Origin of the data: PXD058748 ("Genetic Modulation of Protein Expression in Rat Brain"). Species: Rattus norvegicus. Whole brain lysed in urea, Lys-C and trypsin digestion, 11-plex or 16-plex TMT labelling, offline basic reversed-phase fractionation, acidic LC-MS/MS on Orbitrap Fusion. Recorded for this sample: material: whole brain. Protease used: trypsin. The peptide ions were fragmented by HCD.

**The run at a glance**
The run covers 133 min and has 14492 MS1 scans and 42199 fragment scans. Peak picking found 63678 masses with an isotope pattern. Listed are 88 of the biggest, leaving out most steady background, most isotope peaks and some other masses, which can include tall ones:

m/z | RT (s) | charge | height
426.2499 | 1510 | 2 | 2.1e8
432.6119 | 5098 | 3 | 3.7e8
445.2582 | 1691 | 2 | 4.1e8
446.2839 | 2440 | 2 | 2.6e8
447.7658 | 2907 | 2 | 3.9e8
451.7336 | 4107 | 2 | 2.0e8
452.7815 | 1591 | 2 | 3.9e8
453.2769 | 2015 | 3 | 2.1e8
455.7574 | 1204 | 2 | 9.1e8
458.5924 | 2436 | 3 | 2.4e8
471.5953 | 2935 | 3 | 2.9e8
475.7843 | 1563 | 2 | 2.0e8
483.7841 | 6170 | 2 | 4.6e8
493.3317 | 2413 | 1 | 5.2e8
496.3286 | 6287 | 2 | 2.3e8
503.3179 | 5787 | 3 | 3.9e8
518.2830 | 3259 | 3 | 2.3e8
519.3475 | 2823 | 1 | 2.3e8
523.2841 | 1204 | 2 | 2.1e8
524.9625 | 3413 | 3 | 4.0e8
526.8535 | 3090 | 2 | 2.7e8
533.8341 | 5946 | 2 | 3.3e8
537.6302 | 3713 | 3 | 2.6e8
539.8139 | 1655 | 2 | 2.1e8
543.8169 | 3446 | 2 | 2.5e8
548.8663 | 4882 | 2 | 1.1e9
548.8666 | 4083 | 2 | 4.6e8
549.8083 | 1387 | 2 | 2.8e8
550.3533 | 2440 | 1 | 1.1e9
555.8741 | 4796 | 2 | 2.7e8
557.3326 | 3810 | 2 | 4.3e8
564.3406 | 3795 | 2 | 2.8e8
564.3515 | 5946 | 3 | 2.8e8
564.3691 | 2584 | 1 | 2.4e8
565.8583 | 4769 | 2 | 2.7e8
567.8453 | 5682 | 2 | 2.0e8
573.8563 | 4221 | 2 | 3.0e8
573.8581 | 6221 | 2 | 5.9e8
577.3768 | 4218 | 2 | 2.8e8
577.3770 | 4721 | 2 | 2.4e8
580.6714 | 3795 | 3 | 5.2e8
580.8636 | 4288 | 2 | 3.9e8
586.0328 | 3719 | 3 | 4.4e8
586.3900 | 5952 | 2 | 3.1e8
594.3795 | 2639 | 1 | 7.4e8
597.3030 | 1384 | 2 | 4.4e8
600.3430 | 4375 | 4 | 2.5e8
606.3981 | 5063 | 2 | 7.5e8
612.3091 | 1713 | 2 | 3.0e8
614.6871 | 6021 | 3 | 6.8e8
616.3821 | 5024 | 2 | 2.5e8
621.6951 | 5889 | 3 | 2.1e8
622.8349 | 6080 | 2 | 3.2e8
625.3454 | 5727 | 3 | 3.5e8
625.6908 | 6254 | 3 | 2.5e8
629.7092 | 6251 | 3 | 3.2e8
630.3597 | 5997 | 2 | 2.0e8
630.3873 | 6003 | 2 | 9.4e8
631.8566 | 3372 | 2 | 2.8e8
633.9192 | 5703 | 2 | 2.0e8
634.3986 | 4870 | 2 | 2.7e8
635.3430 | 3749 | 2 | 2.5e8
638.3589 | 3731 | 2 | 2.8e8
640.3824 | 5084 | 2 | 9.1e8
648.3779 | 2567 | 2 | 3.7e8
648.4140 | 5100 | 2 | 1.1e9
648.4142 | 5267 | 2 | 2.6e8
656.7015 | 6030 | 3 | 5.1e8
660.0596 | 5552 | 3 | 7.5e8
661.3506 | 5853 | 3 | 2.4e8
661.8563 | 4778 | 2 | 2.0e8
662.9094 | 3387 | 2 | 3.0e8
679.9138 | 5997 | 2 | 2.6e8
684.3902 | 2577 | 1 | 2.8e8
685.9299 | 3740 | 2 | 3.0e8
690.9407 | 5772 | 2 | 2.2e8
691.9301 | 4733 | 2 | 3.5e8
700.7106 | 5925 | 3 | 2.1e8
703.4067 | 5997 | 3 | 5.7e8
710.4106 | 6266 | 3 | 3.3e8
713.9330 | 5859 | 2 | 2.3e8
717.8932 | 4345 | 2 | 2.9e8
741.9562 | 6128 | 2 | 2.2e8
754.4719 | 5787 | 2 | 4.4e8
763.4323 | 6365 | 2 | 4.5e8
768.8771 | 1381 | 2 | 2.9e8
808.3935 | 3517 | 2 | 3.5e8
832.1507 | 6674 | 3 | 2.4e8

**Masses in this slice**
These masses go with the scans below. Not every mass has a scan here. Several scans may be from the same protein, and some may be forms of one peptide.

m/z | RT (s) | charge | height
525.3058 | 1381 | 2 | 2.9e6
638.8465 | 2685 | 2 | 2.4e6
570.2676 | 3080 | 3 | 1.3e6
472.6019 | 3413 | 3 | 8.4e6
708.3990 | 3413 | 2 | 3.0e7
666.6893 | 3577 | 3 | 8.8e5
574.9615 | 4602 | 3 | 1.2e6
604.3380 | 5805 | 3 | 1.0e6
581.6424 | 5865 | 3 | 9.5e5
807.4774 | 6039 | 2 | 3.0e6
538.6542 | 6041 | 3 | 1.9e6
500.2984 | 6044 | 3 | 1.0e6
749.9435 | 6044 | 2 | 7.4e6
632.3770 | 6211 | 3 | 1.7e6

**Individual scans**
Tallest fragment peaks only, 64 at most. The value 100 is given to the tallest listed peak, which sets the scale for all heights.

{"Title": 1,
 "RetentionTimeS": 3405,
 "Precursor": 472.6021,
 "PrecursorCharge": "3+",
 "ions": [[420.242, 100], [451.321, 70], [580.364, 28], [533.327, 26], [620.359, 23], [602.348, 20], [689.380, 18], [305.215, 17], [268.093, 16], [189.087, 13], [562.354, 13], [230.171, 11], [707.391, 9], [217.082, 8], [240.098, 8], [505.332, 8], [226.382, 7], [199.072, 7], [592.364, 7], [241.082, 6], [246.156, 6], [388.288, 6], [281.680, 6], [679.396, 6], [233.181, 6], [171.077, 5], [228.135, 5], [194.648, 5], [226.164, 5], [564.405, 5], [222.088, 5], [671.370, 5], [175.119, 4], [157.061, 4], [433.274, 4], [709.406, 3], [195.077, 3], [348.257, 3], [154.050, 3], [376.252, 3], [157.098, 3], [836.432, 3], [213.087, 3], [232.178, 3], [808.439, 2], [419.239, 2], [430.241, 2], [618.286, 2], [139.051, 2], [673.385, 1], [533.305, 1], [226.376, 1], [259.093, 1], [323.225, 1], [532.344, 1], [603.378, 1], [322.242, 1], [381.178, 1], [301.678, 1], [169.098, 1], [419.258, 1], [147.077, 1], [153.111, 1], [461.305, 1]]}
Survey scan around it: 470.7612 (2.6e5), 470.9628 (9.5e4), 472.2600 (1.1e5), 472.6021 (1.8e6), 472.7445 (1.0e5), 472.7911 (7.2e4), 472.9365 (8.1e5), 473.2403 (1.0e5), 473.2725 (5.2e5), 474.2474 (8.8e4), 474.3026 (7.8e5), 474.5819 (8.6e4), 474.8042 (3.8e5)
Fragment annotation:
- int(SE-CO), 189.087
- int(SE-H2O), 199.072
- int(SE), 217.082
- y1 2+, 226.164
- int(EE-H2O), 241.082
- int(EE), 259.093
- y2-H2O 2+, 281.680
- cleaved tag, 305.215
- b1, 420.242
- y1, 451.321
- a2, 505.332
- b2, 533.327
- y2-H2O, 562.354
- y2, 580.364
- a3, 592.364
- b3-H2O, 602.348
- b3, 620.359
- a4, 679.396
- b4-H2O, 689.380
- b4, 707.391
- y3, 709.406
- a5, 808.439
- b5, 836.432
Ranking: {"[TMTpro]-DLSSEEK[TMTpro]": "fairly high, 95%"}

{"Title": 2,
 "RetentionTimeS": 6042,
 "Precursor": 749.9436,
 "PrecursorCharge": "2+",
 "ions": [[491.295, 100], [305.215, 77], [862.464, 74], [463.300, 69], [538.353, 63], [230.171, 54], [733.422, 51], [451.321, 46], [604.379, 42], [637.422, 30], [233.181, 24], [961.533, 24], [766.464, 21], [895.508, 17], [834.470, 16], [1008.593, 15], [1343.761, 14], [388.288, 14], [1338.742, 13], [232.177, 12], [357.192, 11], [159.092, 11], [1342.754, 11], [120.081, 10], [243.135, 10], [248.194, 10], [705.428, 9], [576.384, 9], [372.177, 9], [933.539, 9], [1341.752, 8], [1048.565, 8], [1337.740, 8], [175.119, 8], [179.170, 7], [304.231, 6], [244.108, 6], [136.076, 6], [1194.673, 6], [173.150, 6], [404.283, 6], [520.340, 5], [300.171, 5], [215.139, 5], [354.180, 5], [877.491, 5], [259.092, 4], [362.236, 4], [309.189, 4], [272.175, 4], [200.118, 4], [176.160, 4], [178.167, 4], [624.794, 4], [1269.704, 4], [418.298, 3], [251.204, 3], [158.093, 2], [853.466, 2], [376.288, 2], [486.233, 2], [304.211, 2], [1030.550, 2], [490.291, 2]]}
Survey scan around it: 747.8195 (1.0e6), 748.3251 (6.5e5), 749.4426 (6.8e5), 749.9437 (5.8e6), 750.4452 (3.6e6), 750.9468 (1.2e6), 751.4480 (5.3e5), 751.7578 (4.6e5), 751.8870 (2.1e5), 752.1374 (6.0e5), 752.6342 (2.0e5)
Fragment annotation:
- Imm-W, 159.092
- int(LE-CO), 215.139
- int(LE), 243.135
- int(EE), 259.092
- cleaved tag, 305.215
- int(LEE), 372.177
- y1, 451.321
- a1, 463.300
- b1, 491.295
- y2-H2O, 520.340
- y2, 538.353
- a2, 576.384
- b2, 604.379
- y3, 637.422
- a3, 705.428
- b3, 733.422
- y4, 766.464
- a4, 834.470
- b4, 862.464
- y5-H2O, 877.491
- y5, 895.508
- a5, 933.539
- b5, 961.533
- y6, 1008.593
- b6-H2O, 1030.550
- b6, 1048.565
Ranking: {"[TMTpro]-WLEEVSK[TMTpro]": "fairly high, 95%"}

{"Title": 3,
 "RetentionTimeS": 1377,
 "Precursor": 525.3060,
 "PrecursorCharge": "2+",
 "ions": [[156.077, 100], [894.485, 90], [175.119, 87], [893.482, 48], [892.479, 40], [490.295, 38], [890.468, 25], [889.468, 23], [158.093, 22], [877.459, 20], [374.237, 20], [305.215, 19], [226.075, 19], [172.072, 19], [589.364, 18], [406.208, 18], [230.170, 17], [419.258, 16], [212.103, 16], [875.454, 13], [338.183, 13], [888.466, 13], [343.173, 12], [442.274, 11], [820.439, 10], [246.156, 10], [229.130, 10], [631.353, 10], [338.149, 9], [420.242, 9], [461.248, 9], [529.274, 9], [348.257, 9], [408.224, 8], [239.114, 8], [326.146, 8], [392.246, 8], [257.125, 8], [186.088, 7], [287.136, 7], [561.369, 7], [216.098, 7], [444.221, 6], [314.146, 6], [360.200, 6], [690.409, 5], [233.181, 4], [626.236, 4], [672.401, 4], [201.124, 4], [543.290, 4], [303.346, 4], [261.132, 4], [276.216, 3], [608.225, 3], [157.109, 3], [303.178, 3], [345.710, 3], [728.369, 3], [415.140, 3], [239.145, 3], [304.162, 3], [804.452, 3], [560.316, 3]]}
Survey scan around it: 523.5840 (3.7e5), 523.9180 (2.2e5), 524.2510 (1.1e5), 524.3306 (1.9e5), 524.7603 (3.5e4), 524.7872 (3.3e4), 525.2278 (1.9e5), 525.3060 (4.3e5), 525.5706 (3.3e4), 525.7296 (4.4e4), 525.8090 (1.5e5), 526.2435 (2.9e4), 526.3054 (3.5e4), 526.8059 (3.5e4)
Fragment annotation:
- y1-H2O, 157.109
- y1-NH3, 158.093
- y1, 175.119
- y2-NH3, 229.130
- y2, 246.156
- int(TNA), 287.136
- cleaved tag, 305.215
- y3-NH3, 343.173
- y3, 360.200
- b1, 419.258
- y4-NH3, 444.221
- y4, 461.248
- b2, 490.295
- y5-NH3, 543.290
- y5, 560.316
- a3, 561.369
- b3, 589.364
- y6, 631.353
- b4-H2O, 672.401
- b4, 690.409
- b5, 804.452
Ranking: {"[TMTpro]-NAVTNAR": "high, 99%"}

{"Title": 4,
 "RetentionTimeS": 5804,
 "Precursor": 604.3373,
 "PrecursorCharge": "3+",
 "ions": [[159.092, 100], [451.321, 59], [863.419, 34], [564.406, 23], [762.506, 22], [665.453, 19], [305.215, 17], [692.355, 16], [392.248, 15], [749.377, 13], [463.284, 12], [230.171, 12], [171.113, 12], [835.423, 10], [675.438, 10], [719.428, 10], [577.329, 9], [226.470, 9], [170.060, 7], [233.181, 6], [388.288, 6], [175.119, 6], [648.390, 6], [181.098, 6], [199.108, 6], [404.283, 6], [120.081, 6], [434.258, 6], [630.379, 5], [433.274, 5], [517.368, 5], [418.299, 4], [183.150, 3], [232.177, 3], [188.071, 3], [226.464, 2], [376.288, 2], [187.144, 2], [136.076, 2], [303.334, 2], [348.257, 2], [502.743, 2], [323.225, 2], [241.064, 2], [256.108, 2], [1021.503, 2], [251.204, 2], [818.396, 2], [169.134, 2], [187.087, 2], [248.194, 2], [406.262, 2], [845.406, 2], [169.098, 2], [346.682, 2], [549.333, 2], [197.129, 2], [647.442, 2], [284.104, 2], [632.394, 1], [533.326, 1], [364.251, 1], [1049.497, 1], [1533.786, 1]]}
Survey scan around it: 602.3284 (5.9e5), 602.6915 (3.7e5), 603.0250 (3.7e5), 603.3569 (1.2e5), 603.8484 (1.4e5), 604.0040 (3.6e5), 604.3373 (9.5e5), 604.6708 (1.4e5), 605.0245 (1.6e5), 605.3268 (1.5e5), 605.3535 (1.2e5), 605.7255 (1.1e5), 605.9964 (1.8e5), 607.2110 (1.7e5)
Fragment annotation:
- Imm-W, 159.092
- int(PT-CO), 171.113
- int(PT-H2O), 181.098
- int(PT), 199.108
- cleaved tag, 305.215
- a1, 364.251
- b1, 392.248
- y1, 451.321
- b2, 463.284
- a3, 549.333
- y2, 564.406
- b3, 577.329
- y3-H2O, 647.442
- y3, 665.453
- b4, 692.355
- b5, 749.377
- y4, 762.506
- a6, 835.423
- b6-H2O, 845.406
- b6, 863.419
- a7, 1021.503
- b7, 1049.497
Ranking: {"[TMTpro]-SANDGNWPTLK[TMTpro]": "high, 99%"}

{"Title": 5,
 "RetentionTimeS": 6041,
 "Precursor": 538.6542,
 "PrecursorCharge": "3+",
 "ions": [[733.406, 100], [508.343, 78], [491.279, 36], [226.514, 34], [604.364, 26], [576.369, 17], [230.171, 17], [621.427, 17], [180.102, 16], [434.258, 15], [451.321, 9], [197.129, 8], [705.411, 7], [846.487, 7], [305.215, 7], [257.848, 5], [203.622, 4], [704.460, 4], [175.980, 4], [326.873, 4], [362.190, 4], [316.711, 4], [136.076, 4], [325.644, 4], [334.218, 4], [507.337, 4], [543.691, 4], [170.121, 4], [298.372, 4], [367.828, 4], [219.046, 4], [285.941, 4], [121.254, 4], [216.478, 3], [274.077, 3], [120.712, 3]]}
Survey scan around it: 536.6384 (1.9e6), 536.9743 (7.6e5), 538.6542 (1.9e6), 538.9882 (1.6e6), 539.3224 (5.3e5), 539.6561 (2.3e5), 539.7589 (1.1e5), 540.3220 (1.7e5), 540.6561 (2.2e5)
Fragment annotation:
- cleaved tag, 305.215
- b1, 434.258
- y1, 451.321
- b2, 491.279
- y2, 508.343
- a3, 576.369
- b3, 604.364
- y3, 621.427
- y4-CH4SO, 704.460
- a4, 705.411
- b4, 733.406
- b5, 846.487
Ranking: {"[TMTpro]-EGLEIM[Oxidation]IGK[TMTpro]": "high, 99%"}

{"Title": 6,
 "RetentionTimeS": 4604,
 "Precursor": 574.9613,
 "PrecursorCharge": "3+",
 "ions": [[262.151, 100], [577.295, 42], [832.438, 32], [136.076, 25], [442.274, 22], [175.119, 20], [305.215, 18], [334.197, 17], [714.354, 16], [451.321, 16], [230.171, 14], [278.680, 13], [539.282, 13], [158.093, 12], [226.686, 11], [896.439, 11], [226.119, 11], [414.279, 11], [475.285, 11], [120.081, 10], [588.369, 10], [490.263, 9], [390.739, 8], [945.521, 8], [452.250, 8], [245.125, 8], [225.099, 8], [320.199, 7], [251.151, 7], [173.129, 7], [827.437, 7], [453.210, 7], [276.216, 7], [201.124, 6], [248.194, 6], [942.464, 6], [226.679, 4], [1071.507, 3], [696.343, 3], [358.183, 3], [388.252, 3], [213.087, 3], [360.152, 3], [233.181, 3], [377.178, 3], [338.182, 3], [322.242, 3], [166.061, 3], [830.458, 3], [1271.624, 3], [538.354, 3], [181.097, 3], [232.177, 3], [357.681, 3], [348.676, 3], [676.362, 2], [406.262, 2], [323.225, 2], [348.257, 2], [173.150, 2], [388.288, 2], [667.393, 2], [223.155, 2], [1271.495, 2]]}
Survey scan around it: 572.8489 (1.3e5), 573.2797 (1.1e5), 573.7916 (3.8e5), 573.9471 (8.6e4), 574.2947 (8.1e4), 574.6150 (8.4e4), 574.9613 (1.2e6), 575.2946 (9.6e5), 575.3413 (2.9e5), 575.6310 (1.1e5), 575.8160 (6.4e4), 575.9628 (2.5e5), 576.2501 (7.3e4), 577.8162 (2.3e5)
Fragment annotation:
- y1-NH3, 158.093
- int(SL-CO), 173.129
- y1, 175.119
- int(SL), 201.124
- int(LH-CO), 223.155
- int(HS), 225.099
- y2-NH3, 245.125
- int(LH), 251.151
- y2, 262.151
- cleaved tag, 305.215
- int(LHS), 338.182
- y6-H2O 2+, 348.676
- y6 2+, 357.681
- y3-NH3, 360.152
- y3, 377.178
- b1, 452.250
- int(DLHS), 453.210
- b2-CH4SO, 475.285
- y4, 490.263
- b2, 539.282
- y5, 577.295
- b3-CH4SO, 588.369
- y6-H2O, 696.343
- y6, 714.354
- y7, 827.437
- b5-CH4SO, 832.438
- b5, 896.439
- y8, 942.464
- b6-CH4SO, 945.521
- y9, 1071.507
- y11, 1271.624
Ranking: {"[TMTpro]-M[Oxidation]SLEDLHSLDSR": "high, 99%"}

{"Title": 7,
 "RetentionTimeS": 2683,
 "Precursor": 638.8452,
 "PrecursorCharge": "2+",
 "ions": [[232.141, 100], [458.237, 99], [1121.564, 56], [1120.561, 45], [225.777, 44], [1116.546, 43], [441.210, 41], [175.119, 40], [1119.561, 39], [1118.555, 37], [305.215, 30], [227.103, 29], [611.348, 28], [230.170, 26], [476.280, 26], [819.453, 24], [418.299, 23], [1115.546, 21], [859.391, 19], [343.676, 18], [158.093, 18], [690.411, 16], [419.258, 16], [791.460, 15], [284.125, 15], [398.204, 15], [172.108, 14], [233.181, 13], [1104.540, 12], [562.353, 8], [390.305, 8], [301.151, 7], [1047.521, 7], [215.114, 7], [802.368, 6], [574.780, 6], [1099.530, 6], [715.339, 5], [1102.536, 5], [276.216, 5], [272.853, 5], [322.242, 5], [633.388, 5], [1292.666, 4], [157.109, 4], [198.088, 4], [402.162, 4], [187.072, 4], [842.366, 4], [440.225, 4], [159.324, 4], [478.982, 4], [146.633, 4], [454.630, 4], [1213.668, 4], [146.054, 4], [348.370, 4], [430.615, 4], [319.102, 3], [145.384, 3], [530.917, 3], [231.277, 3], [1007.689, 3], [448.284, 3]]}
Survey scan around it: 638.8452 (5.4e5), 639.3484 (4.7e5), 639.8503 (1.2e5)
Fragment annotation:
- y1-H2O, 157.109
- y1-NH3, 158.093
- y1, 175.119
- y2-NH3, 215.114
- y2, 232.141
- int(GEP), 284.125
- cleaved tag, 305.215
- a1, 390.305
- b1, 418.299
- y4-H2O, 440.225
- y4-NH3, 441.210
- y4, 458.237
- b3, 562.353
- b4, 633.388
- b5, 690.411
- y7, 715.339
- a6, 791.460
- y8, 802.368
- b6, 819.453
- y9-NH3, 842.366
- y9, 859.391
Ranking: {"[TMTpro]-LGSAGEPEGR": "high, 99%"}

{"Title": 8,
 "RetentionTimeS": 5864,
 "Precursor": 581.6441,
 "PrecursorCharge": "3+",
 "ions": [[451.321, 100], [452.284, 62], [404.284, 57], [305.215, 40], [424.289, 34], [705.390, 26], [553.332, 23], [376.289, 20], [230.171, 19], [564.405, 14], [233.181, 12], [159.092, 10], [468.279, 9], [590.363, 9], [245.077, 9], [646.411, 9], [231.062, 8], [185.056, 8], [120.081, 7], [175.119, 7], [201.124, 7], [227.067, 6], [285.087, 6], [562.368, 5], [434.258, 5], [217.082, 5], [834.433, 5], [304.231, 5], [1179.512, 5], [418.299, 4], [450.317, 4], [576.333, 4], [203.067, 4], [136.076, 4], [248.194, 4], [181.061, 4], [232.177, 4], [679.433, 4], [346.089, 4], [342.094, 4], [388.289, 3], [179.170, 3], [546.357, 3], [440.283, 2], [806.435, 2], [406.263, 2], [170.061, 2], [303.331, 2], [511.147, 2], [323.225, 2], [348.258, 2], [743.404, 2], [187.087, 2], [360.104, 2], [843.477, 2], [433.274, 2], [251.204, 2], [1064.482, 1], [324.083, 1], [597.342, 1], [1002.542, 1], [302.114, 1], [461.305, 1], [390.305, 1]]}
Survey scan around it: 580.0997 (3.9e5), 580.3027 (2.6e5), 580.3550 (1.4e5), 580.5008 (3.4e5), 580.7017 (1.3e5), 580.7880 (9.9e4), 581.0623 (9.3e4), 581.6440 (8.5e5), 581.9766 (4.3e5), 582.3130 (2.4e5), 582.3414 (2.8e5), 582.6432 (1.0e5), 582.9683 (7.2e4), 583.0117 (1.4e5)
Fragment annotation:
- Imm-W, 159.092
- int(DD-CO), 203.067
- int(DE-CO), 217.082
- int(DE-H2O), 227.067
- int(DD), 231.062
- int(DE), 245.077
- int(WD), 302.114
- cleaved tag, 305.215
- int(DED-H2O), 342.094
- int(DDD), 346.089
- int(DED), 360.104
- a1, 376.289
- b1, 404.284
- y1, 451.321
- a2, 562.368
- y2, 564.405
- b2, 590.363
- y3, 679.433
- b3, 705.390
- a4, 806.435
- b4, 834.433
- b6, 1064.482
- b7, 1179.512
Ranking: {"[TMTpro]-VWDEDDDIK[TMTpro]": "high, 99%"}

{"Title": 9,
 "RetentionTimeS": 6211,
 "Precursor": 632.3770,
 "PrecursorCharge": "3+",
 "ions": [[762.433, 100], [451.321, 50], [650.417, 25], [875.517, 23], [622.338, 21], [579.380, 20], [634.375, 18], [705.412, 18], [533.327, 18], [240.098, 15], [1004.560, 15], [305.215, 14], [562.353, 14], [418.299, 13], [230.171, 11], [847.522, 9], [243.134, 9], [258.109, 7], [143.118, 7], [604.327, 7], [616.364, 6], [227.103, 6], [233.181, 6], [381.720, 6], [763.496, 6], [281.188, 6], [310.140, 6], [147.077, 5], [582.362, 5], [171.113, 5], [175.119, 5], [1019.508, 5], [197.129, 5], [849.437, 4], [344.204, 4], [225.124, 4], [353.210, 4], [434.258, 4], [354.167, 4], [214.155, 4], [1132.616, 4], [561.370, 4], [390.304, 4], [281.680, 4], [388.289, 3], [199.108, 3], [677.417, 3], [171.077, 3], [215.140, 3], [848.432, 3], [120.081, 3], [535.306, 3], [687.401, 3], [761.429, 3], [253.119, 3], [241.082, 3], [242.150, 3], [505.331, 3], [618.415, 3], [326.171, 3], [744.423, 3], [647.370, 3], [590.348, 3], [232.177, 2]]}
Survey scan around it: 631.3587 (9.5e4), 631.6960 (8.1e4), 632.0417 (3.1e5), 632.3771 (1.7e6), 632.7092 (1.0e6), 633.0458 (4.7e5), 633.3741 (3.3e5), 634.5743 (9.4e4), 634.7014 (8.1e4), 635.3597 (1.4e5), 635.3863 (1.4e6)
Fragment annotation:
- int(GL-CO), 143.118
- int(GL), 171.113
- int(QL-CO), 214.155
- int(LE-CO), 215.140
- int(LE-H2O), 225.124
- int(EQ-H2O), 240.098
- int(QL), 242.150
- int(LE), 243.134
- int(EQ), 258.109
- y2-NH3 2+, 281.680
- cleaved tag, 305.215
- a1, 390.304
- b1, 418.299
- y1, 451.321
- a2, 505.331
- b2, 533.327
- y2-H2O, 561.370
- y2-NH3, 562.353
- y2, 579.380
- b3-H2O, 616.364
- b3, 634.375
- y3, 650.417
- a4, 677.417
- b4-H2O, 687.401
- b4, 705.412
- b5-H2O, 744.423
- b5, 762.433
- y4, 763.496
- a6, 847.522
- b6, 875.517
- b7, 1004.560
- b8, 1132.616
Ranking: {"[TMTpro]-LDTAGLEQLAQK[TMTpro]": "high, 99%"}

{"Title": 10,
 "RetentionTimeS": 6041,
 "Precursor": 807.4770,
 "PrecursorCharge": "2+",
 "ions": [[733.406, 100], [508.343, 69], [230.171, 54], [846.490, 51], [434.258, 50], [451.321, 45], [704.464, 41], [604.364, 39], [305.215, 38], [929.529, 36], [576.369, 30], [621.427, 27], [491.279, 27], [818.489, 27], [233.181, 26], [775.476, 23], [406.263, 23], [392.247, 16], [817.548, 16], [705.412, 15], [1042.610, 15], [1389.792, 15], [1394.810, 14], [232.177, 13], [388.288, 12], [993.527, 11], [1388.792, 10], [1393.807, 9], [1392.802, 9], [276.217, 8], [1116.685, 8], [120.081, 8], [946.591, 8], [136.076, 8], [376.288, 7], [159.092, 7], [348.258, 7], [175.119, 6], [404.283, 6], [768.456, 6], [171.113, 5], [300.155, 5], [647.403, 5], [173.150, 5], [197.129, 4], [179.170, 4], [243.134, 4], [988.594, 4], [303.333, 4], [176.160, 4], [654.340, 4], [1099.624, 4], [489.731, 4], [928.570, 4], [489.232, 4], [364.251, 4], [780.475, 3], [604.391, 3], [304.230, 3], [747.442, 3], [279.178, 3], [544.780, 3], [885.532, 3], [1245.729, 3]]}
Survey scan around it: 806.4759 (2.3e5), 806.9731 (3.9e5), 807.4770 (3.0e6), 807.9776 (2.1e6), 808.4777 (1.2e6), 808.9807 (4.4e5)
Same neutral mass as scan 5, at another charge and at about the same time. The peaks in common include scan 5's b1, b2, b3, b4, b5, y1, y2 and y3.
Fragment annotation:
- int(GL), 171.113
- int(LE), 243.134
- int(GLE), 300.155
- cleaved tag, 305.215
- a1, 406.263
- b1, 434.258
- y1, 451.321
- b2, 491.279
- y2, 508.343
- a3, 576.369
- b3, 604.364
- y3, 621.427
- y4-CH4SO, 704.464
- a4, 705.412
- b4, 733.406
- y4, 768.456
- p-CH4SO 2+, 775.476
- y5-CH4SO, 817.548
- b5, 846.490
- b6-CH4SO, 929.529
- y6-CH4SO, 946.591
- b6, 993.527
- b7-CH4SO, 1042.610
Ranking: {"[TMTpro]-EGLEIM[Oxidation]IGK[TMTpro]": "high, 99%"}

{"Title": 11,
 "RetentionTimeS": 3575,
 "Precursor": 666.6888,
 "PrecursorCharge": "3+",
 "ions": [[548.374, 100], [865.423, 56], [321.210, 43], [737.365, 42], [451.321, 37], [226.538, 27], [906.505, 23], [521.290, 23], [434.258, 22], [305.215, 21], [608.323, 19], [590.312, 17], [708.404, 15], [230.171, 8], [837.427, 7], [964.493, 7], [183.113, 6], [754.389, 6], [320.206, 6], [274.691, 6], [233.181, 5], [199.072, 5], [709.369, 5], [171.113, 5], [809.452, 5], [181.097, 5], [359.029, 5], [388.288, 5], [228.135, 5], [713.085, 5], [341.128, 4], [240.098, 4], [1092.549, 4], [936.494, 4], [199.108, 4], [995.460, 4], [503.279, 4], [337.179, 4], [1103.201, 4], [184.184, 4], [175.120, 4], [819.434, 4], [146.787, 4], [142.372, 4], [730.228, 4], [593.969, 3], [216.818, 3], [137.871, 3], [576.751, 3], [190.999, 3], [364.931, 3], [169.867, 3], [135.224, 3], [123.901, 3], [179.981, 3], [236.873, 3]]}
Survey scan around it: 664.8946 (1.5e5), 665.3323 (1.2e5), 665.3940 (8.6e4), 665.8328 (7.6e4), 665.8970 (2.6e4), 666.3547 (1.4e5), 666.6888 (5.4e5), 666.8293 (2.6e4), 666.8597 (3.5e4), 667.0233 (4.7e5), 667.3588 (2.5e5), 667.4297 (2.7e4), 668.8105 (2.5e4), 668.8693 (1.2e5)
Fragment annotation:
- int(PT-CO), 171.113
- int(PT-H2O), 181.097
- int(PT), 199.108
- int(QV), 228.135
- y2 2+, 274.691
- cleaved tag, 305.215
- b1, 434.258
- y1, 451.321
- b2-H2O, 503.279
- b2, 521.290
- y2, 548.374
- b3-H2O, 590.312
- b3, 608.323
- y3, 708.404
- a4, 709.369
- b4, 737.365
- y4, 809.452
- a5, 837.427
- b5, 865.423
- y5, 906.505
- a6, 936.494
- b6, 964.493
- b7, 1092.549
Ranking: {"[TMTpro]-ESSEQVQPTC[Carbamidomethyl]PK[TMTpro]": "high, 99%"}

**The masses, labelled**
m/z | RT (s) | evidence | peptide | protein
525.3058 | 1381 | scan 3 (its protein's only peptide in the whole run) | [TMTpro]-NAVTNAR | Cntn5 (rests on one peptide)
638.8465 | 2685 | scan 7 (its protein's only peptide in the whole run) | [TMTpro]-LGSAGEPEGR | Tmem41a (rests on one peptide)
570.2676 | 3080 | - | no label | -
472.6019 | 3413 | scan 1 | [TMTpro]-DLSSEEK[TMTpro] | Tspan2
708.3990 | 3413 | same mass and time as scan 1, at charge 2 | [TMTpro]-DLSSEEK[TMTpro] | Tspan2
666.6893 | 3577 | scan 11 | [TMTpro]-ESSEQVQPTC[Carbamidomethyl]PK[TMTpro] | Tspan2
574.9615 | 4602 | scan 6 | [TMTpro]-M[Oxidation]SLEDLHSLDSR | Cyld
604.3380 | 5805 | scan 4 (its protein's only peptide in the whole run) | [TMTpro]-SANDGNWPTLK[TMTpro] | Ppp1r13b (rests on one peptide)
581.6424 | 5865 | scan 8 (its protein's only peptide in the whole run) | [TMTpro]-VWDEDDDIK[TMTpro] | Unc13a (or a close relative) (rests on one peptide)
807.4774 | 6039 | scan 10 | [TMTpro]-EGLEIM[Oxidation]IGK[TMTpro] | Cyld
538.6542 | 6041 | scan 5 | [TMTpro]-EGLEIM[Oxidation]IGK[TMTpro] | Cyld
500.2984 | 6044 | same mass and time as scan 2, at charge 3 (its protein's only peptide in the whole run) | [TMTpro]-WLEEVSK[TMTpro] | Numb (rests on one peptide)
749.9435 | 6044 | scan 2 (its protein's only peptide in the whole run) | [TMTpro]-WLEEVSK[TMTpro] | Numb (rests on one peptide)
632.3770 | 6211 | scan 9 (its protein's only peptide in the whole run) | [TMTpro]-LDTAGLEQLAQK[TMTpro] | Aars2 (rests on one peptide)

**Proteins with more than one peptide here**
- Scans 1 and 11: 2 peptides of Tetraspanin-2 (Tspan2, Q9JJW1). These scans cover residues 44-50 and 155-166 of its 221 residues.
- Scans 5, 6 and 10: 2 peptides of Ubiquitin carboxyl-terminal hydrolase CYLD (Cyld, Q66H62). These scans cover residues 579-587 and 915-926 of its 953 residues.